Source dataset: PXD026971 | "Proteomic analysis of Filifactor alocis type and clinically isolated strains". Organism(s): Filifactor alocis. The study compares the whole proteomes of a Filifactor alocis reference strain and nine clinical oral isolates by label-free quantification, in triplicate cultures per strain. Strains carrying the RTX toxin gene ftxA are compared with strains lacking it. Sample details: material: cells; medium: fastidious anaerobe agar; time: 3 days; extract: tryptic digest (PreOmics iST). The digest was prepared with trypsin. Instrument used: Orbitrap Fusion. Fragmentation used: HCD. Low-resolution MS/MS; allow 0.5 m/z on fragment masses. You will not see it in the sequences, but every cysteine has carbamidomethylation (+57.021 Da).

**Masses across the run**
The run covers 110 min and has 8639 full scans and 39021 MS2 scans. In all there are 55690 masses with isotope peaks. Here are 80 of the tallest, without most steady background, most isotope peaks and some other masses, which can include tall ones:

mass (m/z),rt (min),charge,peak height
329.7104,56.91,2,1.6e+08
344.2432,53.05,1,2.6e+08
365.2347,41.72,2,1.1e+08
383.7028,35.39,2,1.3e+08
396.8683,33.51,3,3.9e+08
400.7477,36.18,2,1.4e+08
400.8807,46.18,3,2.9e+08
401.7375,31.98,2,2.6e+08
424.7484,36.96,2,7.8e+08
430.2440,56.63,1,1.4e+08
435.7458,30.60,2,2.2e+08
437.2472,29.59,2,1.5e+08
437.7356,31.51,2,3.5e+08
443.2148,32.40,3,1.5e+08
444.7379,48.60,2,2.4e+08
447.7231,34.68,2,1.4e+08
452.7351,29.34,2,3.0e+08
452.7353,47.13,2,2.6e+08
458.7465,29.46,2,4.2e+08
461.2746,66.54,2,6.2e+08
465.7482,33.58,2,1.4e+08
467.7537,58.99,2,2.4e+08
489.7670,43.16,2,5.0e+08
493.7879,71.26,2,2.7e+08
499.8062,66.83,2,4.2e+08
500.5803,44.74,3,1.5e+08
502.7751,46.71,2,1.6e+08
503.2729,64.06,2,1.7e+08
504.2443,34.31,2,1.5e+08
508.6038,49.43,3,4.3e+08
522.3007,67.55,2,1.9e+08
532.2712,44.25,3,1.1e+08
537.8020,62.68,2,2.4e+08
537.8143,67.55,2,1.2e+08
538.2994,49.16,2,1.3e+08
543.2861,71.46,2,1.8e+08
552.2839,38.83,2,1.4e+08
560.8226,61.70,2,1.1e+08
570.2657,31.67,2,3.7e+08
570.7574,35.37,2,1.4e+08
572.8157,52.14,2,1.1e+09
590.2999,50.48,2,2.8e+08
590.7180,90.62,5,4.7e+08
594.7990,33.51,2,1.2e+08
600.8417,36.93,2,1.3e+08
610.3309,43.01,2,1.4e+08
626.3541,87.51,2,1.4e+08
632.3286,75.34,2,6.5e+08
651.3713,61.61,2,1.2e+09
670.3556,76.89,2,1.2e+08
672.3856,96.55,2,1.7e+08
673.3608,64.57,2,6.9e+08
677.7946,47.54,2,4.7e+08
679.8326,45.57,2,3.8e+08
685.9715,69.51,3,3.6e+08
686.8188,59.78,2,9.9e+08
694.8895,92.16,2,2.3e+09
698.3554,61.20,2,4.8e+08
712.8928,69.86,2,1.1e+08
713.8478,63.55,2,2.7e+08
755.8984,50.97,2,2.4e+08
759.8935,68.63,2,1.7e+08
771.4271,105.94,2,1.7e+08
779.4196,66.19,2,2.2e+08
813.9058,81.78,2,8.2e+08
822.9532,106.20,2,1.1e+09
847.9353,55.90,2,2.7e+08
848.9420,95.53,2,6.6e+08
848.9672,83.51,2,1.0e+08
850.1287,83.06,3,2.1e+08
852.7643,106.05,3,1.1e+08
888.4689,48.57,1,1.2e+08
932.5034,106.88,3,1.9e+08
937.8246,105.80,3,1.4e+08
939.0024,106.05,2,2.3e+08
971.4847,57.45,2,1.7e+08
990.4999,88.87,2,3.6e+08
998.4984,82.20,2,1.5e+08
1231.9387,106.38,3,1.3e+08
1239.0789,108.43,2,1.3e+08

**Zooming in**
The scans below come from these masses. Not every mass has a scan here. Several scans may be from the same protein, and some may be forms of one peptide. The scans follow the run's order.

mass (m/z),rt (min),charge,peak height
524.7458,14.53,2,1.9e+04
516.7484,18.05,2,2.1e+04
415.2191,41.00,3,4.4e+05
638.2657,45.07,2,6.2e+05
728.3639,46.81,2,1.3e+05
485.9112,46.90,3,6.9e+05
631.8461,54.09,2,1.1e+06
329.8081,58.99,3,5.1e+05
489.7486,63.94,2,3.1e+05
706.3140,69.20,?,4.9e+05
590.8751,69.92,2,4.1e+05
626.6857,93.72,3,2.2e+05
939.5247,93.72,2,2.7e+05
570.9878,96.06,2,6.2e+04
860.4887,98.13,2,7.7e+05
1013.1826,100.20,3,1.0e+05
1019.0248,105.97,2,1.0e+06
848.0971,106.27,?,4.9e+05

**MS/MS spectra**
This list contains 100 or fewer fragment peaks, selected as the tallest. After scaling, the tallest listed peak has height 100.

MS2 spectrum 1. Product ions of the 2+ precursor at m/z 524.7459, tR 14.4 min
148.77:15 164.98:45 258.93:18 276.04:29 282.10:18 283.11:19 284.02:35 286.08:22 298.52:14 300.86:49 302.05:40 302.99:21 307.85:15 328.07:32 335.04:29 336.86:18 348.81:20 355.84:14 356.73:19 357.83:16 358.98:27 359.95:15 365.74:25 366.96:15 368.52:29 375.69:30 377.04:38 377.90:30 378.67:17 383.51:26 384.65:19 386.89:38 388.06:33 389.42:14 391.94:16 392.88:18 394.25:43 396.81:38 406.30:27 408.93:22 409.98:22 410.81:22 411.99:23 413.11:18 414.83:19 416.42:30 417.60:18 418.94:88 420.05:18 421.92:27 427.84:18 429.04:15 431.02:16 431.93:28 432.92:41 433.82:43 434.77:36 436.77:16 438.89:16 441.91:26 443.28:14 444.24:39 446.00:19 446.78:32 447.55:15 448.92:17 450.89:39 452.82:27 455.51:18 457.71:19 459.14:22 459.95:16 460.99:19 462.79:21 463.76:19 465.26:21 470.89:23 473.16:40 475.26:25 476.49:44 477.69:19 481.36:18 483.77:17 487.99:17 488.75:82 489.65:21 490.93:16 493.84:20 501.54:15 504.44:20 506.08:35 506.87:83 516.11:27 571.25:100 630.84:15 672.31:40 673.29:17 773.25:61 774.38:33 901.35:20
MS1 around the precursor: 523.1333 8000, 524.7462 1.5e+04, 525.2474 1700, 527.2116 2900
Candidate: M(ox)QTTPNANR - good
Source protein: Hydrogenase maturation GTPase HydF (hydF, D6GSQ1)
Annotated peaks:
  571.25 y5
  773.25 y7
  672.31 y6
  377.04 b3
  774.38 y7 M+1
  276.04 b2
  901.35 y8
  258.93 b2-NH3
  673.29 y6 M+1

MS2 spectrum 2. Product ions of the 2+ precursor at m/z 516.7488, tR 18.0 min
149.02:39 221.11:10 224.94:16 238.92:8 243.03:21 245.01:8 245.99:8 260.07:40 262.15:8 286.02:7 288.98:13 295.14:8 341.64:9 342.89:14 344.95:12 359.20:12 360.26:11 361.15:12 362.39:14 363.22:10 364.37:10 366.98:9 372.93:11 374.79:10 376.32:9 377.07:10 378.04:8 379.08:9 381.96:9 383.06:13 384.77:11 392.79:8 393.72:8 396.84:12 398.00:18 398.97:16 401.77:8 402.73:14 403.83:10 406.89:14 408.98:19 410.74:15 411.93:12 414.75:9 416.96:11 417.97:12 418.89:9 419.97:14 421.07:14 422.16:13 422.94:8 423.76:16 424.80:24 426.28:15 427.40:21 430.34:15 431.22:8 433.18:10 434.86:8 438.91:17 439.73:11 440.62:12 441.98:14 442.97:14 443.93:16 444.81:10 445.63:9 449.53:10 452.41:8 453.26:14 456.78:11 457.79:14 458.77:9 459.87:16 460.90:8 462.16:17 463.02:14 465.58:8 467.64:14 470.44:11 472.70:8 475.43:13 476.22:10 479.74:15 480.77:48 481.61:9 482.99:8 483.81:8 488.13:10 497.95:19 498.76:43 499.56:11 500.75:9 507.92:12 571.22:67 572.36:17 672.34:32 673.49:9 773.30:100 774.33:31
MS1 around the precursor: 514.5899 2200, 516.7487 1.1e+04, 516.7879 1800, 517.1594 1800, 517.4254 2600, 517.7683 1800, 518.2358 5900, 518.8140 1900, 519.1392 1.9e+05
Compared with scan 1, this peptide measures about 15.99 Da lighter. Recurring here: scan 1's y5, y6 and y7. Moved by the same mass: that scan's b2 to 260.07, b3 to 361.15.
Candidate: MQTTPNANR - firm
Source protein: Hydrogenase maturation GTPase HydF (hydF, D6GSQ1)
Annotated peaks:
  773.30 y7
  571.22 y5
  260.07 b2
  672.34 y6
  774.33 y7 M+1
  243.03 b2-NH3
  572.36 y5 M+1
  462.16 b4
  361.15 b3
  507.92 precursor-H2O++
  673.49 y6 M+1
  286.02 y5++

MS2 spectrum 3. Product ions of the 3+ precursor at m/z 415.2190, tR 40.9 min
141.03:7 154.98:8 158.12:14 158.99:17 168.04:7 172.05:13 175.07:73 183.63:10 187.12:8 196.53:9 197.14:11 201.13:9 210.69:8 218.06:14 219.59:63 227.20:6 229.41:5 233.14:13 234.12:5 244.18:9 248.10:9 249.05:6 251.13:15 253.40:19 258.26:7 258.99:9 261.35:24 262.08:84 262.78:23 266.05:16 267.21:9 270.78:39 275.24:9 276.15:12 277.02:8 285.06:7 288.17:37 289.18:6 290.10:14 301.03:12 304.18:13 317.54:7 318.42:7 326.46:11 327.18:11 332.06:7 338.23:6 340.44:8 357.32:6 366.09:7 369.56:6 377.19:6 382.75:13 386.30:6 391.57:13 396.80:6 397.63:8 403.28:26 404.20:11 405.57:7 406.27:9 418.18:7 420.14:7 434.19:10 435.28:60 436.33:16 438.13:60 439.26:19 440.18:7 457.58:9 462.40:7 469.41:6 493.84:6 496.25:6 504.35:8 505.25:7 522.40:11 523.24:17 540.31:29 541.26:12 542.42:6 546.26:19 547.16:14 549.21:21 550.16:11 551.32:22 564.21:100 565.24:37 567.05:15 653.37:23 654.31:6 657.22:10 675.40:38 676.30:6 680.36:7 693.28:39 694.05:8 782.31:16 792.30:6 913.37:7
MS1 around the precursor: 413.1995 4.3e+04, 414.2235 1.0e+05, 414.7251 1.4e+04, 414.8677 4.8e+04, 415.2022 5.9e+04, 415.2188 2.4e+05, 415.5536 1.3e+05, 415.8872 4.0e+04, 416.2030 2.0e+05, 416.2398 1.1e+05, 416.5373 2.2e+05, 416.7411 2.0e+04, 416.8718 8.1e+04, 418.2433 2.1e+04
Candidate: HKGDIEEFIR - firm
Source protein: Hydrogenase maturation GTPase HydF (hydF, D6GSQ1)
Annotated peaks:
  564.21 y4
  175.07 y1
  219.59 b4++
  435.28 y3
  438.13 b4
  693.28 y5
  270.78 b7+++
  288.17 y2
  565.24 y4 M+1
  551.32 b5
  546.26 y4-H2O
  439.26 b4 M+1
  436.33 y3 M+1
  266.05 b2
  218.06 y3++
  276.15 b5++
  248.10 b2-H2O
  680.36 b6
  420.14 b4-H2O
  418.18 y3-NH3
  792.30 b7-NH3

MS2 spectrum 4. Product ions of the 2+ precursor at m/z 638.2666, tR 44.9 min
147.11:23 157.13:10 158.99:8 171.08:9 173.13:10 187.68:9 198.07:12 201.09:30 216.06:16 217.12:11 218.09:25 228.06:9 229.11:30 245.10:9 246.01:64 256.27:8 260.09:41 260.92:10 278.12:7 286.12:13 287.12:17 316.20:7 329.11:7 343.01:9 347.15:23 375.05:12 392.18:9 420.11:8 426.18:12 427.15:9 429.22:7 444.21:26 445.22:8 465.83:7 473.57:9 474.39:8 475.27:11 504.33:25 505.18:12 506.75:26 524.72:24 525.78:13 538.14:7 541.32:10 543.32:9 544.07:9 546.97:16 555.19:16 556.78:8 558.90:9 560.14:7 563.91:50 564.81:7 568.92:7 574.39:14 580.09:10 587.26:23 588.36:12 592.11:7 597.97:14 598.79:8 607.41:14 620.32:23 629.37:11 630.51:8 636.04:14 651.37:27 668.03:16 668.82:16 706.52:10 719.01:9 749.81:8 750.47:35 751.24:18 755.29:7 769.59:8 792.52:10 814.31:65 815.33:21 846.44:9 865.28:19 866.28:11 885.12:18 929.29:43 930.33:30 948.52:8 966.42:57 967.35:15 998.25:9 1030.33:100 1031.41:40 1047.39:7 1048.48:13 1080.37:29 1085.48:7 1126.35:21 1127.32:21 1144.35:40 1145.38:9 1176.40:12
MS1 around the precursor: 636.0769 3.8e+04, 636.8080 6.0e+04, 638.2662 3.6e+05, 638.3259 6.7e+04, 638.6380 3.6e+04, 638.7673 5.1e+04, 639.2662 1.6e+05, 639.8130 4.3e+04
Candidate: none found

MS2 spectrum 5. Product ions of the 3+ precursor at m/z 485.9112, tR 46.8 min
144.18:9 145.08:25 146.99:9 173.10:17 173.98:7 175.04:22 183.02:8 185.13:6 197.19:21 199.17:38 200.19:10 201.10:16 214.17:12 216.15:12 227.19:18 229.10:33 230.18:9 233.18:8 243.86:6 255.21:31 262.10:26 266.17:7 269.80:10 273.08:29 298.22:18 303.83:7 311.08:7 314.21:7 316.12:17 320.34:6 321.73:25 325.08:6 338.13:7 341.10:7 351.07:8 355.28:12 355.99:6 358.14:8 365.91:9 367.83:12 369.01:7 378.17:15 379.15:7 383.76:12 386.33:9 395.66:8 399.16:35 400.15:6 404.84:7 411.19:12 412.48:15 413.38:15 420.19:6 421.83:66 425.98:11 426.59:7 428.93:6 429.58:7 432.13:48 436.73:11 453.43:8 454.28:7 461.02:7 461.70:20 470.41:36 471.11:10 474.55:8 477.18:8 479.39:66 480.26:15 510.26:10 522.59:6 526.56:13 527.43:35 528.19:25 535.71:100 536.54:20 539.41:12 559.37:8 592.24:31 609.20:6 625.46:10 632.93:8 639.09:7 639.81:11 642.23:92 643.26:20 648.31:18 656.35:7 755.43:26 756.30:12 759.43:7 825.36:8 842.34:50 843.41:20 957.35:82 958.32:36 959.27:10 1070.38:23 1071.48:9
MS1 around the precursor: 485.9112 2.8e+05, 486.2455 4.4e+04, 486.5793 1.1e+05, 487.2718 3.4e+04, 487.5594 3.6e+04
Candidate: GSQILDSLNEHSR - firm
Source protein: Hydrogenase maturation GTPase HydF (hydF, D6GSQ1)
Annotated peaks:
  535.71 y9++
  642.23 y5
  957.35 y8
  421.83 y7++
  479.39 y8++
  842.34 y7
  958.32 y8 M+1
  399.16 y3
  592.24 y10++
  273.08 b3
  755.43 y6
  262.10 y2
  528.19 y4
  321.73 y5++
  145.08 b2
  1070.38 y9
  175.04 y1
  643.26 y5 M+1
  843.41 y7 M+1
  378.17 y6++
  756.30 y6 M+1
  1071.48 y9 M+1
  351.07 b7++
  825.36 y7-NH3
  656.35 y11++
  400.15 y3 M+1

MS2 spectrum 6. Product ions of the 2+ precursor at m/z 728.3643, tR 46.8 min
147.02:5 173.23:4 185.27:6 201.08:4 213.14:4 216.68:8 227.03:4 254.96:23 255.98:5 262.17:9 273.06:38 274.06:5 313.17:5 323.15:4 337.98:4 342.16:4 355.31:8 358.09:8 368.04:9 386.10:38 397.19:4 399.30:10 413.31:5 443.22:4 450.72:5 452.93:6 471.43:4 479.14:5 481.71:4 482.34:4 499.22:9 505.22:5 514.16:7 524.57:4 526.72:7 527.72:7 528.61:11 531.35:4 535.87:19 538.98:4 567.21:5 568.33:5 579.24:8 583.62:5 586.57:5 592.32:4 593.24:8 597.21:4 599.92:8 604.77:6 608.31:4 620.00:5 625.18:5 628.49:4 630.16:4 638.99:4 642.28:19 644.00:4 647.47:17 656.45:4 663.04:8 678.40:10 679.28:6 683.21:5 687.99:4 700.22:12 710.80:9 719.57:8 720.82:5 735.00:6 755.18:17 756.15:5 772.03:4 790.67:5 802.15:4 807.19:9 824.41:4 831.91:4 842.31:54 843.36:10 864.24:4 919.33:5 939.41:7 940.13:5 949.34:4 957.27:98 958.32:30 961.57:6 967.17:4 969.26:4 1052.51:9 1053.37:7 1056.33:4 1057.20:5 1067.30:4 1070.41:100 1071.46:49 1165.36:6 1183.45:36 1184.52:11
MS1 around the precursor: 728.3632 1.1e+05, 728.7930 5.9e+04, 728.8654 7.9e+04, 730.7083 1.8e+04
The same neutral mass as scan 5, in a different charge state and at about the same time. The peaks in common include scan 5's y2, y3, y5, y6, y7, y8, y9 and y9++.
Candidate: GSQILDSLNEHSR - firm
Source protein: Hydrogenase maturation GTPase HydF (hydF, D6GSQ1)
Annotated peaks:
  1070.41 y9
  957.27 y8
  842.31 y7
  1071.46 y9 M+1
  386.10 b4
  273.06 b3
  1183.45 y10
  958.32 y8 M+1
  254.96 b3-H2O
  535.87 y9++
  642.28 y5
  647.47 y11-H2O++
  755.18 y6
  700.22 y12++
  1184.52 y10 M+1
  843.36 y7 M+1
  399.30 y3
  262.17 y2
  368.04 b4-H2O
  499.22 b5
  1052.51 y9-H2O
  358.09 a4
  939.41 y8-H2O
  625.18 y5-NH3
  683.21 b7-H2O
  756.15 y6 M+1
  597.21 b6-NH3
  824.41 y7-H2O

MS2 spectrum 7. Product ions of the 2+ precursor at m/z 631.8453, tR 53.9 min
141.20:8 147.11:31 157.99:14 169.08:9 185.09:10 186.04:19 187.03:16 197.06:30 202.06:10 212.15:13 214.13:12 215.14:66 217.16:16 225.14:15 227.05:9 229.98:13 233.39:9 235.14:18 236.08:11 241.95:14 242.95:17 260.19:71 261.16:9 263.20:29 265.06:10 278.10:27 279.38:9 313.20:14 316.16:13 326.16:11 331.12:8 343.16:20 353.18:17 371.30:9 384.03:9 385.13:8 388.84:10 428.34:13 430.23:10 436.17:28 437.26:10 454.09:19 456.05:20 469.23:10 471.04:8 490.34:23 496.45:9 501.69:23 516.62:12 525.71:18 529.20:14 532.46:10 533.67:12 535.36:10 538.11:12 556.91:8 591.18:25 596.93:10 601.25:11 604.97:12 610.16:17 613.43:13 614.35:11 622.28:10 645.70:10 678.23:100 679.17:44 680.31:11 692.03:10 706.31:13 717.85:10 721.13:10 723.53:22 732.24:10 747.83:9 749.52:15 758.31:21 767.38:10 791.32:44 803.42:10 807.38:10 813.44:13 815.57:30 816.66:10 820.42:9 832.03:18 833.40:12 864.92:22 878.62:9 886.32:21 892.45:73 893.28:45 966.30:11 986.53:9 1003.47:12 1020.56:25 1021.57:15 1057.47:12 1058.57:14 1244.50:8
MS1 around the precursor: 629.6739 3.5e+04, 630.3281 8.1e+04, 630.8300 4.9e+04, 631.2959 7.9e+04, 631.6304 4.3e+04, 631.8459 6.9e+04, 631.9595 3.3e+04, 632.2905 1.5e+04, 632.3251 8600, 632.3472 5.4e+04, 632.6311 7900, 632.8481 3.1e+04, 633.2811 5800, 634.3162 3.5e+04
Candidate: ELQTISTTLEK - firm
Source protein: Hydrogenase maturation GTPase HydF (hydF, D6GSQ1)
Annotated peaks:
  678.23 y6
  892.45 y8
  215.14 a2
  893.28 y8 M+1
  679.17 y6 M+1
  791.32 y7
  147.11 y1
  1020.56 y9
  591.18 y5
  490.34 y4
  343.16 a3
  454.09 b4-H2O
  242.95 b2
  353.18 b3-H2O
  1021.57 y9 M+1
  225.14 b2-H2O
  371.30 b3 or y3-H2O

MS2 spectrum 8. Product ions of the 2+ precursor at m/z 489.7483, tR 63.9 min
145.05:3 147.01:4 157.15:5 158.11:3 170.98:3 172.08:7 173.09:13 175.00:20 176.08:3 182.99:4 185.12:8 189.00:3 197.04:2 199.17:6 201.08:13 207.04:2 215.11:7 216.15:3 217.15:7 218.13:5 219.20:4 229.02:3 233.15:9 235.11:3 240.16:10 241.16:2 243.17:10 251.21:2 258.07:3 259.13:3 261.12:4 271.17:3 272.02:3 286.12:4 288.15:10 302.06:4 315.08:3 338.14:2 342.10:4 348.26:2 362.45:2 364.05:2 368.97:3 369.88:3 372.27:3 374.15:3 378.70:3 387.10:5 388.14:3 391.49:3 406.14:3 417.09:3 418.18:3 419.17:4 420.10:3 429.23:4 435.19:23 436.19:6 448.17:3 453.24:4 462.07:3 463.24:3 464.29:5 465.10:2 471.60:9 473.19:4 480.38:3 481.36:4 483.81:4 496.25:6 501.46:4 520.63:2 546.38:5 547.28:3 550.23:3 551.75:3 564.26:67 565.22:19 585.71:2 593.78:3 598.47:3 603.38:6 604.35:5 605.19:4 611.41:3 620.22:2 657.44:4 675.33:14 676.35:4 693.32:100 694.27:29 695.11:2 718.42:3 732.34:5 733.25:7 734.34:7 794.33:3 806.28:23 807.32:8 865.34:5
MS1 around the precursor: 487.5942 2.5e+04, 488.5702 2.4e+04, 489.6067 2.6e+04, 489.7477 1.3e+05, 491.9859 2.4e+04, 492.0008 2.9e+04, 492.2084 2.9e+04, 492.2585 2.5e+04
Relative to scan 3, the neutral mass is about 265.15 Da lighter. Recurring here: that scan's y1, y2, y3, y4 and y5. Shifted by that mass: scan 3's b4 to 173.09 (b2 here), b5 to 286.12 (b3 here).
Candidate: GDIEEFIR - firm
Source protein: Hydrogenase maturation GTPase HydF (hydF, D6GSQ1)
Annotated peaks:
  693.32 y5
  564.26 y4
  694.27 y5 M+1
  435.19 y3
  806.28 y6
  175.00 y1
  565.22 y4 M+1
  675.33 y5-H2O
  173.09 b2
  288.15 y2
  807.32 y6 M+1
  436.19 y3 M+1
  286.12 b3
  145.05 a2
  258.07 a3
  418.18 y3-NH3
  271.17 y2-NH3

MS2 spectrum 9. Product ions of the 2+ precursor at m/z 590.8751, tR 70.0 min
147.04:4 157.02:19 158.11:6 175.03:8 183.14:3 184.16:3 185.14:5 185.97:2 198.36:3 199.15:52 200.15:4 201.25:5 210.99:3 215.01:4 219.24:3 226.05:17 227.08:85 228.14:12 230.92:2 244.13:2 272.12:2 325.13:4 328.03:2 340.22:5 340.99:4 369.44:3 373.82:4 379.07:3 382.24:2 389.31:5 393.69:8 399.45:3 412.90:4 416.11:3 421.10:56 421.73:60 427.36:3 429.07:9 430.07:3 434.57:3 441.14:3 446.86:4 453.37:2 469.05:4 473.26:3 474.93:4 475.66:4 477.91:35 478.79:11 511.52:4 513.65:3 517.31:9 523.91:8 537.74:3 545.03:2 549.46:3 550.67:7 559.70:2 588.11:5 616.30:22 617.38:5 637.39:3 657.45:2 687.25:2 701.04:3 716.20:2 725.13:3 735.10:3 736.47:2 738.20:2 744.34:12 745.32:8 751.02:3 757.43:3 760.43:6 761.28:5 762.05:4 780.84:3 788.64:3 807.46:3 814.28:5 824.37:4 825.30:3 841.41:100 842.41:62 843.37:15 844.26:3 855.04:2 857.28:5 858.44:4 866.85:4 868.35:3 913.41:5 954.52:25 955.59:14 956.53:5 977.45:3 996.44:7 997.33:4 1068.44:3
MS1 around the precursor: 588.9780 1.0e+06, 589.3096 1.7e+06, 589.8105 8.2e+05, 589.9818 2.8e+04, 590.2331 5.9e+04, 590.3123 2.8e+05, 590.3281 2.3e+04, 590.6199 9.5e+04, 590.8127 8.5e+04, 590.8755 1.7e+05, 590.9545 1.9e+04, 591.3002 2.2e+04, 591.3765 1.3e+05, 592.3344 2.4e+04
Candidate: LILPQVQTIR - firm
Source protein: Hydrogenase maturation GTPase HydF (hydF, D6GSQ1)
Annotated peaks:
  841.41 y7
  227.08 b2
  842.41 y7 M+1
  421.73 y7++
  199.15 a2
  477.91 y8++
  954.52 y8
  616.30 y5
  157.02 y1-H2O
  955.59 y8 M+1
  744.34 y6
  517.31 y4
  175.03 y1
  340.22 b3
  389.31 y3
  617.38 y5 M+1
  824.37 y7-NH3

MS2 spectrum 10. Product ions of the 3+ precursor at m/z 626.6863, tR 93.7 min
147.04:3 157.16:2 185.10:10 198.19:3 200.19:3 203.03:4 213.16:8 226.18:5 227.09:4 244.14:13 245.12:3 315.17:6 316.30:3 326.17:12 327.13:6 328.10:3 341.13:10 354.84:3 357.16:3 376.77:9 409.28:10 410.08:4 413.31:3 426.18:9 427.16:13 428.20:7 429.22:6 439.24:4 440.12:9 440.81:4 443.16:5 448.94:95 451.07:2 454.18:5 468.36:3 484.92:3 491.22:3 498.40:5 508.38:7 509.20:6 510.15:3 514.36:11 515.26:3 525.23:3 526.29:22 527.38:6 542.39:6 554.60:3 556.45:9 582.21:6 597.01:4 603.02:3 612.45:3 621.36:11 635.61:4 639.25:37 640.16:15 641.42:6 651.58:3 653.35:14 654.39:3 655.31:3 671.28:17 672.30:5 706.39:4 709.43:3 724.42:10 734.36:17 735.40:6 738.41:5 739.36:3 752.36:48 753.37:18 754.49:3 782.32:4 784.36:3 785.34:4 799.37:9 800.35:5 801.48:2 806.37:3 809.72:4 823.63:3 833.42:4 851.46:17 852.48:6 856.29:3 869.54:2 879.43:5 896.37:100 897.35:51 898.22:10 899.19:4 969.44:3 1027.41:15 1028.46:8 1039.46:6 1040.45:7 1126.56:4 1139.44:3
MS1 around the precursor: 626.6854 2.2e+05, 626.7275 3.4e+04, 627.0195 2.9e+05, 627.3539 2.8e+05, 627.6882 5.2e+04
Candidate: PLDTVLLVMPQDIQAPK - firm
Source protein: Hydrogenase maturation GTPase HydF (hydF, D6GSQ1)
Annotated peaks:
  896.37 y8
  448.94 y8++
  897.35 y8 M+1
  752.36 b7
  639.25 b6
  526.29 b5
  753.37 b7 M+1
  851.46 b8
  671.28 y6
  734.36 b7-H2O
  1027.41 y9
  640.16 b6 M+1
  427.16 b4
  244.14 y2
  326.17 b3
  621.36 b6-H2O
  514.36 y9++
  409.28 b4-H2O
  724.42 a7
  440.12 y8-NH3++ or y8-H2O++
  556.45 y5
  376.77 b7++
  426.18 b8++ or y4-NH3
  799.37 y7
  1028.46 y9 M+1
  852.48 b8 M+1
  527.38 b5 M+1
  315.17 y3
  735.40 b7-H2O M+1
  800.35 y7 M+1
  443.16 y4
  672.30 y6 M+1
  1126.56 y10
  147.04 y1

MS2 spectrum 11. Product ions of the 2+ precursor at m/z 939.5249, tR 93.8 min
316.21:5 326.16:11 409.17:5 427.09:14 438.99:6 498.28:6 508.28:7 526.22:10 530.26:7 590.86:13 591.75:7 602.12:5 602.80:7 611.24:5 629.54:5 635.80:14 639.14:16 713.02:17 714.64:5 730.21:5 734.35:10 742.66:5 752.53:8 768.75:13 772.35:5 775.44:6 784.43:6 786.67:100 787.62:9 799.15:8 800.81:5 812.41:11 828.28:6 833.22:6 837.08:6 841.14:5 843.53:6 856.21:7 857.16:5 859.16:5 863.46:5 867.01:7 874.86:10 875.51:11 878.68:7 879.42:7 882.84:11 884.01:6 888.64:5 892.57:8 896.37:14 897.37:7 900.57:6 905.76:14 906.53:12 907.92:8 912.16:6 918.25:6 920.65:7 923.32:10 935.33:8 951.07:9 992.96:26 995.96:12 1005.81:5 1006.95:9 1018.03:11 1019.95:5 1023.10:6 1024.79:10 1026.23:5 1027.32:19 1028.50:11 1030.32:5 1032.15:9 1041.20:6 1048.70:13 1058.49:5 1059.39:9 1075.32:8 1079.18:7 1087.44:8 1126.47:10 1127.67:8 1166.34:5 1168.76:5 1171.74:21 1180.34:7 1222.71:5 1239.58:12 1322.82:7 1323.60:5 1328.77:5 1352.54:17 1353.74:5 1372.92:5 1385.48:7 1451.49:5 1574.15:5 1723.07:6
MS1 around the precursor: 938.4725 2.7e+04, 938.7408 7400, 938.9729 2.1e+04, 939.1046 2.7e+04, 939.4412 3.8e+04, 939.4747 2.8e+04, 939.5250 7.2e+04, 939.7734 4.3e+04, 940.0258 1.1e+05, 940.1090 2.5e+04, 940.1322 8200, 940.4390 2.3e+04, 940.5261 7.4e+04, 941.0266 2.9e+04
The same neutral mass as scan 10, at another charge and at about the same time. The peaks in common include scan 10's b4, b5, b6, b7, y7, y8, y9 and y10.
Candidate: PLDTVLLVMPQDIQAPK - firm
Source protein: Hydrogenase maturation GTPase HydF (hydF, D6GSQ1)
Annotated peaks:
  1027.32 y9
  1352.54 y12
  639.14 b6
  427.09 b4
  896.37 y8
  1239.58 y11
  326.16 b3
  1028.50 y9 M+1
  1126.47 y10
  734.35 b7-H2O
  526.22 b5
  799.15 y7
  752.53 b7
  508.28 b5-H2O
  879.42 y8-NH3
  897.37 y8 M+1
  498.28 a5
  409.17 b4-H2O
  1353.74 y12 M+1

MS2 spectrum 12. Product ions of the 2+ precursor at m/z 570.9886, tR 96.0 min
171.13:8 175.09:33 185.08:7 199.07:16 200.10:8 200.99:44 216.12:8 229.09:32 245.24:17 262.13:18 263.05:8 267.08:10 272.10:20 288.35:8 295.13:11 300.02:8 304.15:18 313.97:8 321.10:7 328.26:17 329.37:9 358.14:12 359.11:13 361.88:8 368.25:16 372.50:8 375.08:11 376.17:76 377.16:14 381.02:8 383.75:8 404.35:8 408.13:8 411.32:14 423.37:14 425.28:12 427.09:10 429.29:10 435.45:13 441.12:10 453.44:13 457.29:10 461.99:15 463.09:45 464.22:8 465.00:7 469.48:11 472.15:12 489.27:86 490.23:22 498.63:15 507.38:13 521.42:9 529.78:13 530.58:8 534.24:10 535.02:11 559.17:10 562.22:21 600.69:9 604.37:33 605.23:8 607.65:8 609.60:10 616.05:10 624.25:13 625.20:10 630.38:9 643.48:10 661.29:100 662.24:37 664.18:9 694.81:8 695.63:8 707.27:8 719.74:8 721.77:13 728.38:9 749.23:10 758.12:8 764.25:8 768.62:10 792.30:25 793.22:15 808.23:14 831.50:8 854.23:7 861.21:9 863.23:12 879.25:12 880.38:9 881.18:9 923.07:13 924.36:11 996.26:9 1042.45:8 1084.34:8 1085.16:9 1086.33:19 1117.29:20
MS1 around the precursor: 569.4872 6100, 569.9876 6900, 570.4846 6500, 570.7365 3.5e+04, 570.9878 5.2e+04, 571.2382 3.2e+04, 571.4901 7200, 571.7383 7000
Candidate: no reliable match

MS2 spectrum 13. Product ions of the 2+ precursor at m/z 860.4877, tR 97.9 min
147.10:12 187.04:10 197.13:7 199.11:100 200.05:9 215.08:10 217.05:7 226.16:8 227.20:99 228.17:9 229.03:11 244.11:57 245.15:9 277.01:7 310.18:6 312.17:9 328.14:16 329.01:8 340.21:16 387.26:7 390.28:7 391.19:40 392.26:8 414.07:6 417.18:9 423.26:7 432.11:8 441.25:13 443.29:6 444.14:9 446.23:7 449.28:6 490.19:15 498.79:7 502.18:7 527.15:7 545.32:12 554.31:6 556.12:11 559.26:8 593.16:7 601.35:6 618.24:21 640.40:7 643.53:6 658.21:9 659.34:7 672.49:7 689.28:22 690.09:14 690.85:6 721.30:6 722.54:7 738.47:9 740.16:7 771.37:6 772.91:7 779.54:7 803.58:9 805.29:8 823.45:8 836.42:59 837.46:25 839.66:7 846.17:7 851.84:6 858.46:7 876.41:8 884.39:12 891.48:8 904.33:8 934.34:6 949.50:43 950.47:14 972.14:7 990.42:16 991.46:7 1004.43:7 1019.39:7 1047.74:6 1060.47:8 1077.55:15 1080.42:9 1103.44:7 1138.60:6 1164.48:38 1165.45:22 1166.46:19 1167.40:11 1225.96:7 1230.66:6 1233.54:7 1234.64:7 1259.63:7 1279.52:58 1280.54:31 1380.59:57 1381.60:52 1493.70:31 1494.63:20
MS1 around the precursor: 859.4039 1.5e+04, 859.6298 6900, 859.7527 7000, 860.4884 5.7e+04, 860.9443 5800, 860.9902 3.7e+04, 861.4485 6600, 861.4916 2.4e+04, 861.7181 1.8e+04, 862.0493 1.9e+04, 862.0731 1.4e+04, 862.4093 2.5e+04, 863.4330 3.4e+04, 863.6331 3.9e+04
Candidate: LIITDSQLFAQVFPK - firm
Source protein: Hydrogenase maturation GTPase HydF (hydF, D6GSQ1)
Annotated peaks:
  199.11 a2
  227.20 b2
  836.42 y7
  1279.52 y11
  244.11 y2
  1380.59 y12
  1381.60 y12 M+1
  949.50 y8
  391.19 y3
  1164.48 y10
  1493.70 y13
  1280.54 y11 M+1
  837.46 y7 M+1
  1165.45 y10 M+1
  689.28 y6
  618.24 y5
  1494.63 y13 M+1
  340.21 b3
  1077.55 y9
  490.19 y4
  950.47 y8 M+1
  441.25 b4
  147.10 y1
  884.39 b8
  556.12 b5
  738.47 y13-H2O++
  312.17 a3
  226.16 y2-H2O
  392.26 y3 M+1
  1060.47 y9-NH3
  423.26 b4-H2O
  640.40 y11++
  1230.66 b11
  601.35 y5-NH3
  771.37 b7

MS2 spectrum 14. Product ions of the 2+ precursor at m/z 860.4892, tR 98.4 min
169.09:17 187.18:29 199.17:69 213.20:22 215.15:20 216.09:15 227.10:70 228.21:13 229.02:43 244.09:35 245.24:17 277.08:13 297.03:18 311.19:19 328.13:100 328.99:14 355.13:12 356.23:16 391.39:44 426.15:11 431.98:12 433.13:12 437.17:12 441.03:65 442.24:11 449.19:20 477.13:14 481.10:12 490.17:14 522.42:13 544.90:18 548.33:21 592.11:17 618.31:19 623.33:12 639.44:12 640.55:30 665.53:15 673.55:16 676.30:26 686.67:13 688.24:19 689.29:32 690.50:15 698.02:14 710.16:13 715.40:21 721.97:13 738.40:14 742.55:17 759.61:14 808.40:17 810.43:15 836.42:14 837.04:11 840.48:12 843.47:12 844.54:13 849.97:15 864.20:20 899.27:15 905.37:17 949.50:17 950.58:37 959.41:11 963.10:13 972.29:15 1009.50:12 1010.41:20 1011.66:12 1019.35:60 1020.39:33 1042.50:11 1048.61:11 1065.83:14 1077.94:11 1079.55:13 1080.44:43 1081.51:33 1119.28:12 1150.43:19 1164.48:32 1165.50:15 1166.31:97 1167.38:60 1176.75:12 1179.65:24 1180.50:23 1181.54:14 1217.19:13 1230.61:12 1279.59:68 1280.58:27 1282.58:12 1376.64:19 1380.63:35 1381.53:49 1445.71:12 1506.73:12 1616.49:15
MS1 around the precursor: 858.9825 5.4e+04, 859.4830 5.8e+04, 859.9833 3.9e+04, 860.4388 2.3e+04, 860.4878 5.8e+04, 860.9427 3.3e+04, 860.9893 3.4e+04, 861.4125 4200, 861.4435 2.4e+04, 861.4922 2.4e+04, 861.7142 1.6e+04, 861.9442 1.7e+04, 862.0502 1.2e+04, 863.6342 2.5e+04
The same precursor as scan 13 and at about the same time. Shared peaks include scan 13's y5, y6, y7, y8, y10, y11, y11++ and y12.
Candidate: LIITDSQLFAQVFPK - firm
Source protein: Hydrogenase maturation GTPase HydF (hydF, D6GSQ1)
Annotated peaks:
  227.10 b2
  199.17 a2
  1279.59 y11
  441.03 b4
  1380.63 y12
  244.09 y2
  1164.48 y10
  689.29 y6
  640.55 y11++
  1280.58 y11 M+1
  618.31 y5
  949.50 y8
  1165.50 y10 M+1
  490.17 y4
  836.42 y7
  1230.61 b11

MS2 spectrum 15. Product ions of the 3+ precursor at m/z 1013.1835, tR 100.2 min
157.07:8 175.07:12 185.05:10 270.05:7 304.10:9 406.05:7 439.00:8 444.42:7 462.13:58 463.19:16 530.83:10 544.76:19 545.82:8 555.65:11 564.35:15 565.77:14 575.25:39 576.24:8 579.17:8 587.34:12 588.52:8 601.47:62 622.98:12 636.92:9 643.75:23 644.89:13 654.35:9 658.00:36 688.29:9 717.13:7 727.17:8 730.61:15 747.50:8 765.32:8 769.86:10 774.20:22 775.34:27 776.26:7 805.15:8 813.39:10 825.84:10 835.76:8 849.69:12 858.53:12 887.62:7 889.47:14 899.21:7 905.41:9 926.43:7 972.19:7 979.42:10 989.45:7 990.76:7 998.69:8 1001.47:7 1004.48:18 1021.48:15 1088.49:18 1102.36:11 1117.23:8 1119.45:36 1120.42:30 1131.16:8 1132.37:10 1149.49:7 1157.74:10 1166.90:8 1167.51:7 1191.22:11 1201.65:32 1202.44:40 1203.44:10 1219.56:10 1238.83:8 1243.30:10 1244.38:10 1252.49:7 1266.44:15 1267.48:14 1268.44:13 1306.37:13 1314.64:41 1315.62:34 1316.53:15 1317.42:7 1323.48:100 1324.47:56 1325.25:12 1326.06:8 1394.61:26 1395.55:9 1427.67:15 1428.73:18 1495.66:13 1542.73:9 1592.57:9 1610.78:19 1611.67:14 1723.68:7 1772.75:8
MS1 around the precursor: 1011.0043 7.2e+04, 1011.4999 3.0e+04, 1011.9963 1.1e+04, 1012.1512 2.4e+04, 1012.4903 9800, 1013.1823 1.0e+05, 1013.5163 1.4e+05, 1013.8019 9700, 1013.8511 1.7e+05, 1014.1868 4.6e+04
Candidate: AIELHPIGPCLLIDTAGFDDNSILGTER - firm
Source protein: Hydrogenase maturation GTPase HydF (hydF, D6GSQ1)
Annotated peaks:
  1323.48 y12
  601.47 b11++
  462.13 y4
  1324.47 y12 M+1
  1314.64 b12
  575.25 y5
  1119.45 y10
  658.00 b12++
  1315.62 b12 M+1
  1201.65 b11
  1120.42 y10 M+1
  775.34 y7
  1394.61 y13
  1610.78 y15
  544.76 b10++
  1004.48 y9
  1088.49 b10
  463.19 y4 M+1
  1427.67 b13 or y26++
  1266.44 y11
  564.35 b5
  889.47 y8
  1611.67 y15 M+1
  1267.48 y11 M+1
  1495.66 y14
  175.07 y1
  185.05 b2
  813.39 b8-H2O or b15-H2O++
  1132.37 y21++ or b21++
  1542.73 b14
  688.29 y6
  1395.55 y13 M+1
  304.10 y2
  576.24 y5 M+1
  776.26 y7 M+1
  989.45 y27+++
  1723.68 y16

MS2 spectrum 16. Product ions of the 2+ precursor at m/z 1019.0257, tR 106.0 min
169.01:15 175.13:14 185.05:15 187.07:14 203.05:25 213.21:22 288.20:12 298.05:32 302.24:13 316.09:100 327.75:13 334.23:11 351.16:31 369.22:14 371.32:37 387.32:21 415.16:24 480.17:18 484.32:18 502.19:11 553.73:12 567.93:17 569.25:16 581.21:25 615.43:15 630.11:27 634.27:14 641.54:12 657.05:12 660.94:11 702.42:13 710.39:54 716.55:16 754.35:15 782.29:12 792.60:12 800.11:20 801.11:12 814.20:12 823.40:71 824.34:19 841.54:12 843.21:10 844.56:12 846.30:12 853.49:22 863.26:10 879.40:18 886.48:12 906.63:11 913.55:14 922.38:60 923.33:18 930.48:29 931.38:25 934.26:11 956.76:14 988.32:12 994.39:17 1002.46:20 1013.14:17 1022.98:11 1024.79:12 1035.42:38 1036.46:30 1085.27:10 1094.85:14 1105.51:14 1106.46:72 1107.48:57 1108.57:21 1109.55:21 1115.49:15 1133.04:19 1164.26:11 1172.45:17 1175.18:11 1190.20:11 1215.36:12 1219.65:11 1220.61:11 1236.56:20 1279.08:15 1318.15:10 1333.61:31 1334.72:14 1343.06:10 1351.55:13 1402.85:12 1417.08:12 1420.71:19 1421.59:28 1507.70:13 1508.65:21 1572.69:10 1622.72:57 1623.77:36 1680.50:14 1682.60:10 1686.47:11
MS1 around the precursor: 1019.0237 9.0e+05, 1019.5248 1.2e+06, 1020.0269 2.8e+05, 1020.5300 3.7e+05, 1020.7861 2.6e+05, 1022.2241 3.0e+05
Candidate: SDIVDSSNLALVIETEFGK - firm
Source protein: Hydrogenase maturation GTPase HydF (hydF, D6GSQ1)
Annotated peaks:
  316.09 b3
  1106.46 y10
  823.40 y7
  922.38 y8
  1622.72 y15
  1107.48 y10 M+1
  710.39 y6
  1035.42 y9
  1623.77 y15 M+1
  298.05 b3-H2O
  351.16 y3
  1333.61 y12
  1036.46 y9 M+1
  581.21 y5
  203.05 b2
  415.16 b4
  1002.46 b10
  1420.71 y13
  824.34 y7 M+1
  923.33 y8 M+1
  480.17 y4
  754.35 y14++
  1115.49 b11
  185.05 b2-H2O
  1334.72 y12 M+1
  187.07 y2-NH3
  1507.70 y14
  553.73 y10++
  288.20 a3
  1219.65 y11
  502.19 a5

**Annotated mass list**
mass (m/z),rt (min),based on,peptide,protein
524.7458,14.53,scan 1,M(ox)QTTPNANR,hydF
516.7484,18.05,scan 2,MQTTPNANR,hydF
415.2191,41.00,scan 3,HKGDIEEFIR,hydF
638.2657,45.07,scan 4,unlabelled,-
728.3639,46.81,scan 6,GSQILDSLNEHSR,hydF
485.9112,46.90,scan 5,GSQILDSLNEHSR,hydF
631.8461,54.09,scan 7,ELQTISTTLEK,hydF
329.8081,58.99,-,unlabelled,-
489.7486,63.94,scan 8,GDIEEFIR,hydF
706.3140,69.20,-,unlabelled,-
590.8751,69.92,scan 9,LILPQVQTIR,hydF
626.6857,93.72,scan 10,PLDTVLLVMPQDIQAPK,hydF
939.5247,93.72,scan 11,PLDTVLLVMPQDIQAPK,hydF
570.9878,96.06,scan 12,unlabelled,-
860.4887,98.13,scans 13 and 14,LIITDSQLFAQVFPK,hydF
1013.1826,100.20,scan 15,AIELHPIGPCLLIDTAGFDDNSILGTER,hydF
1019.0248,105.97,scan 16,SDIVDSSNLALVIETEFGK,hydF
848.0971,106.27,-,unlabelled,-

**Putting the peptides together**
- Scans 1, 2, 3, 5, 6, 7, 8, 9, 10, 11, 13, 14, 15 and 16: 10 peptides of Hydrogenase maturation GTPase HydF (hydF, D6GSQ1). These scans cover residues 1-9, 51-78, 125-143, 162-172, 183-199, 202-211, 241-255 and 272-294 of its 393 residues.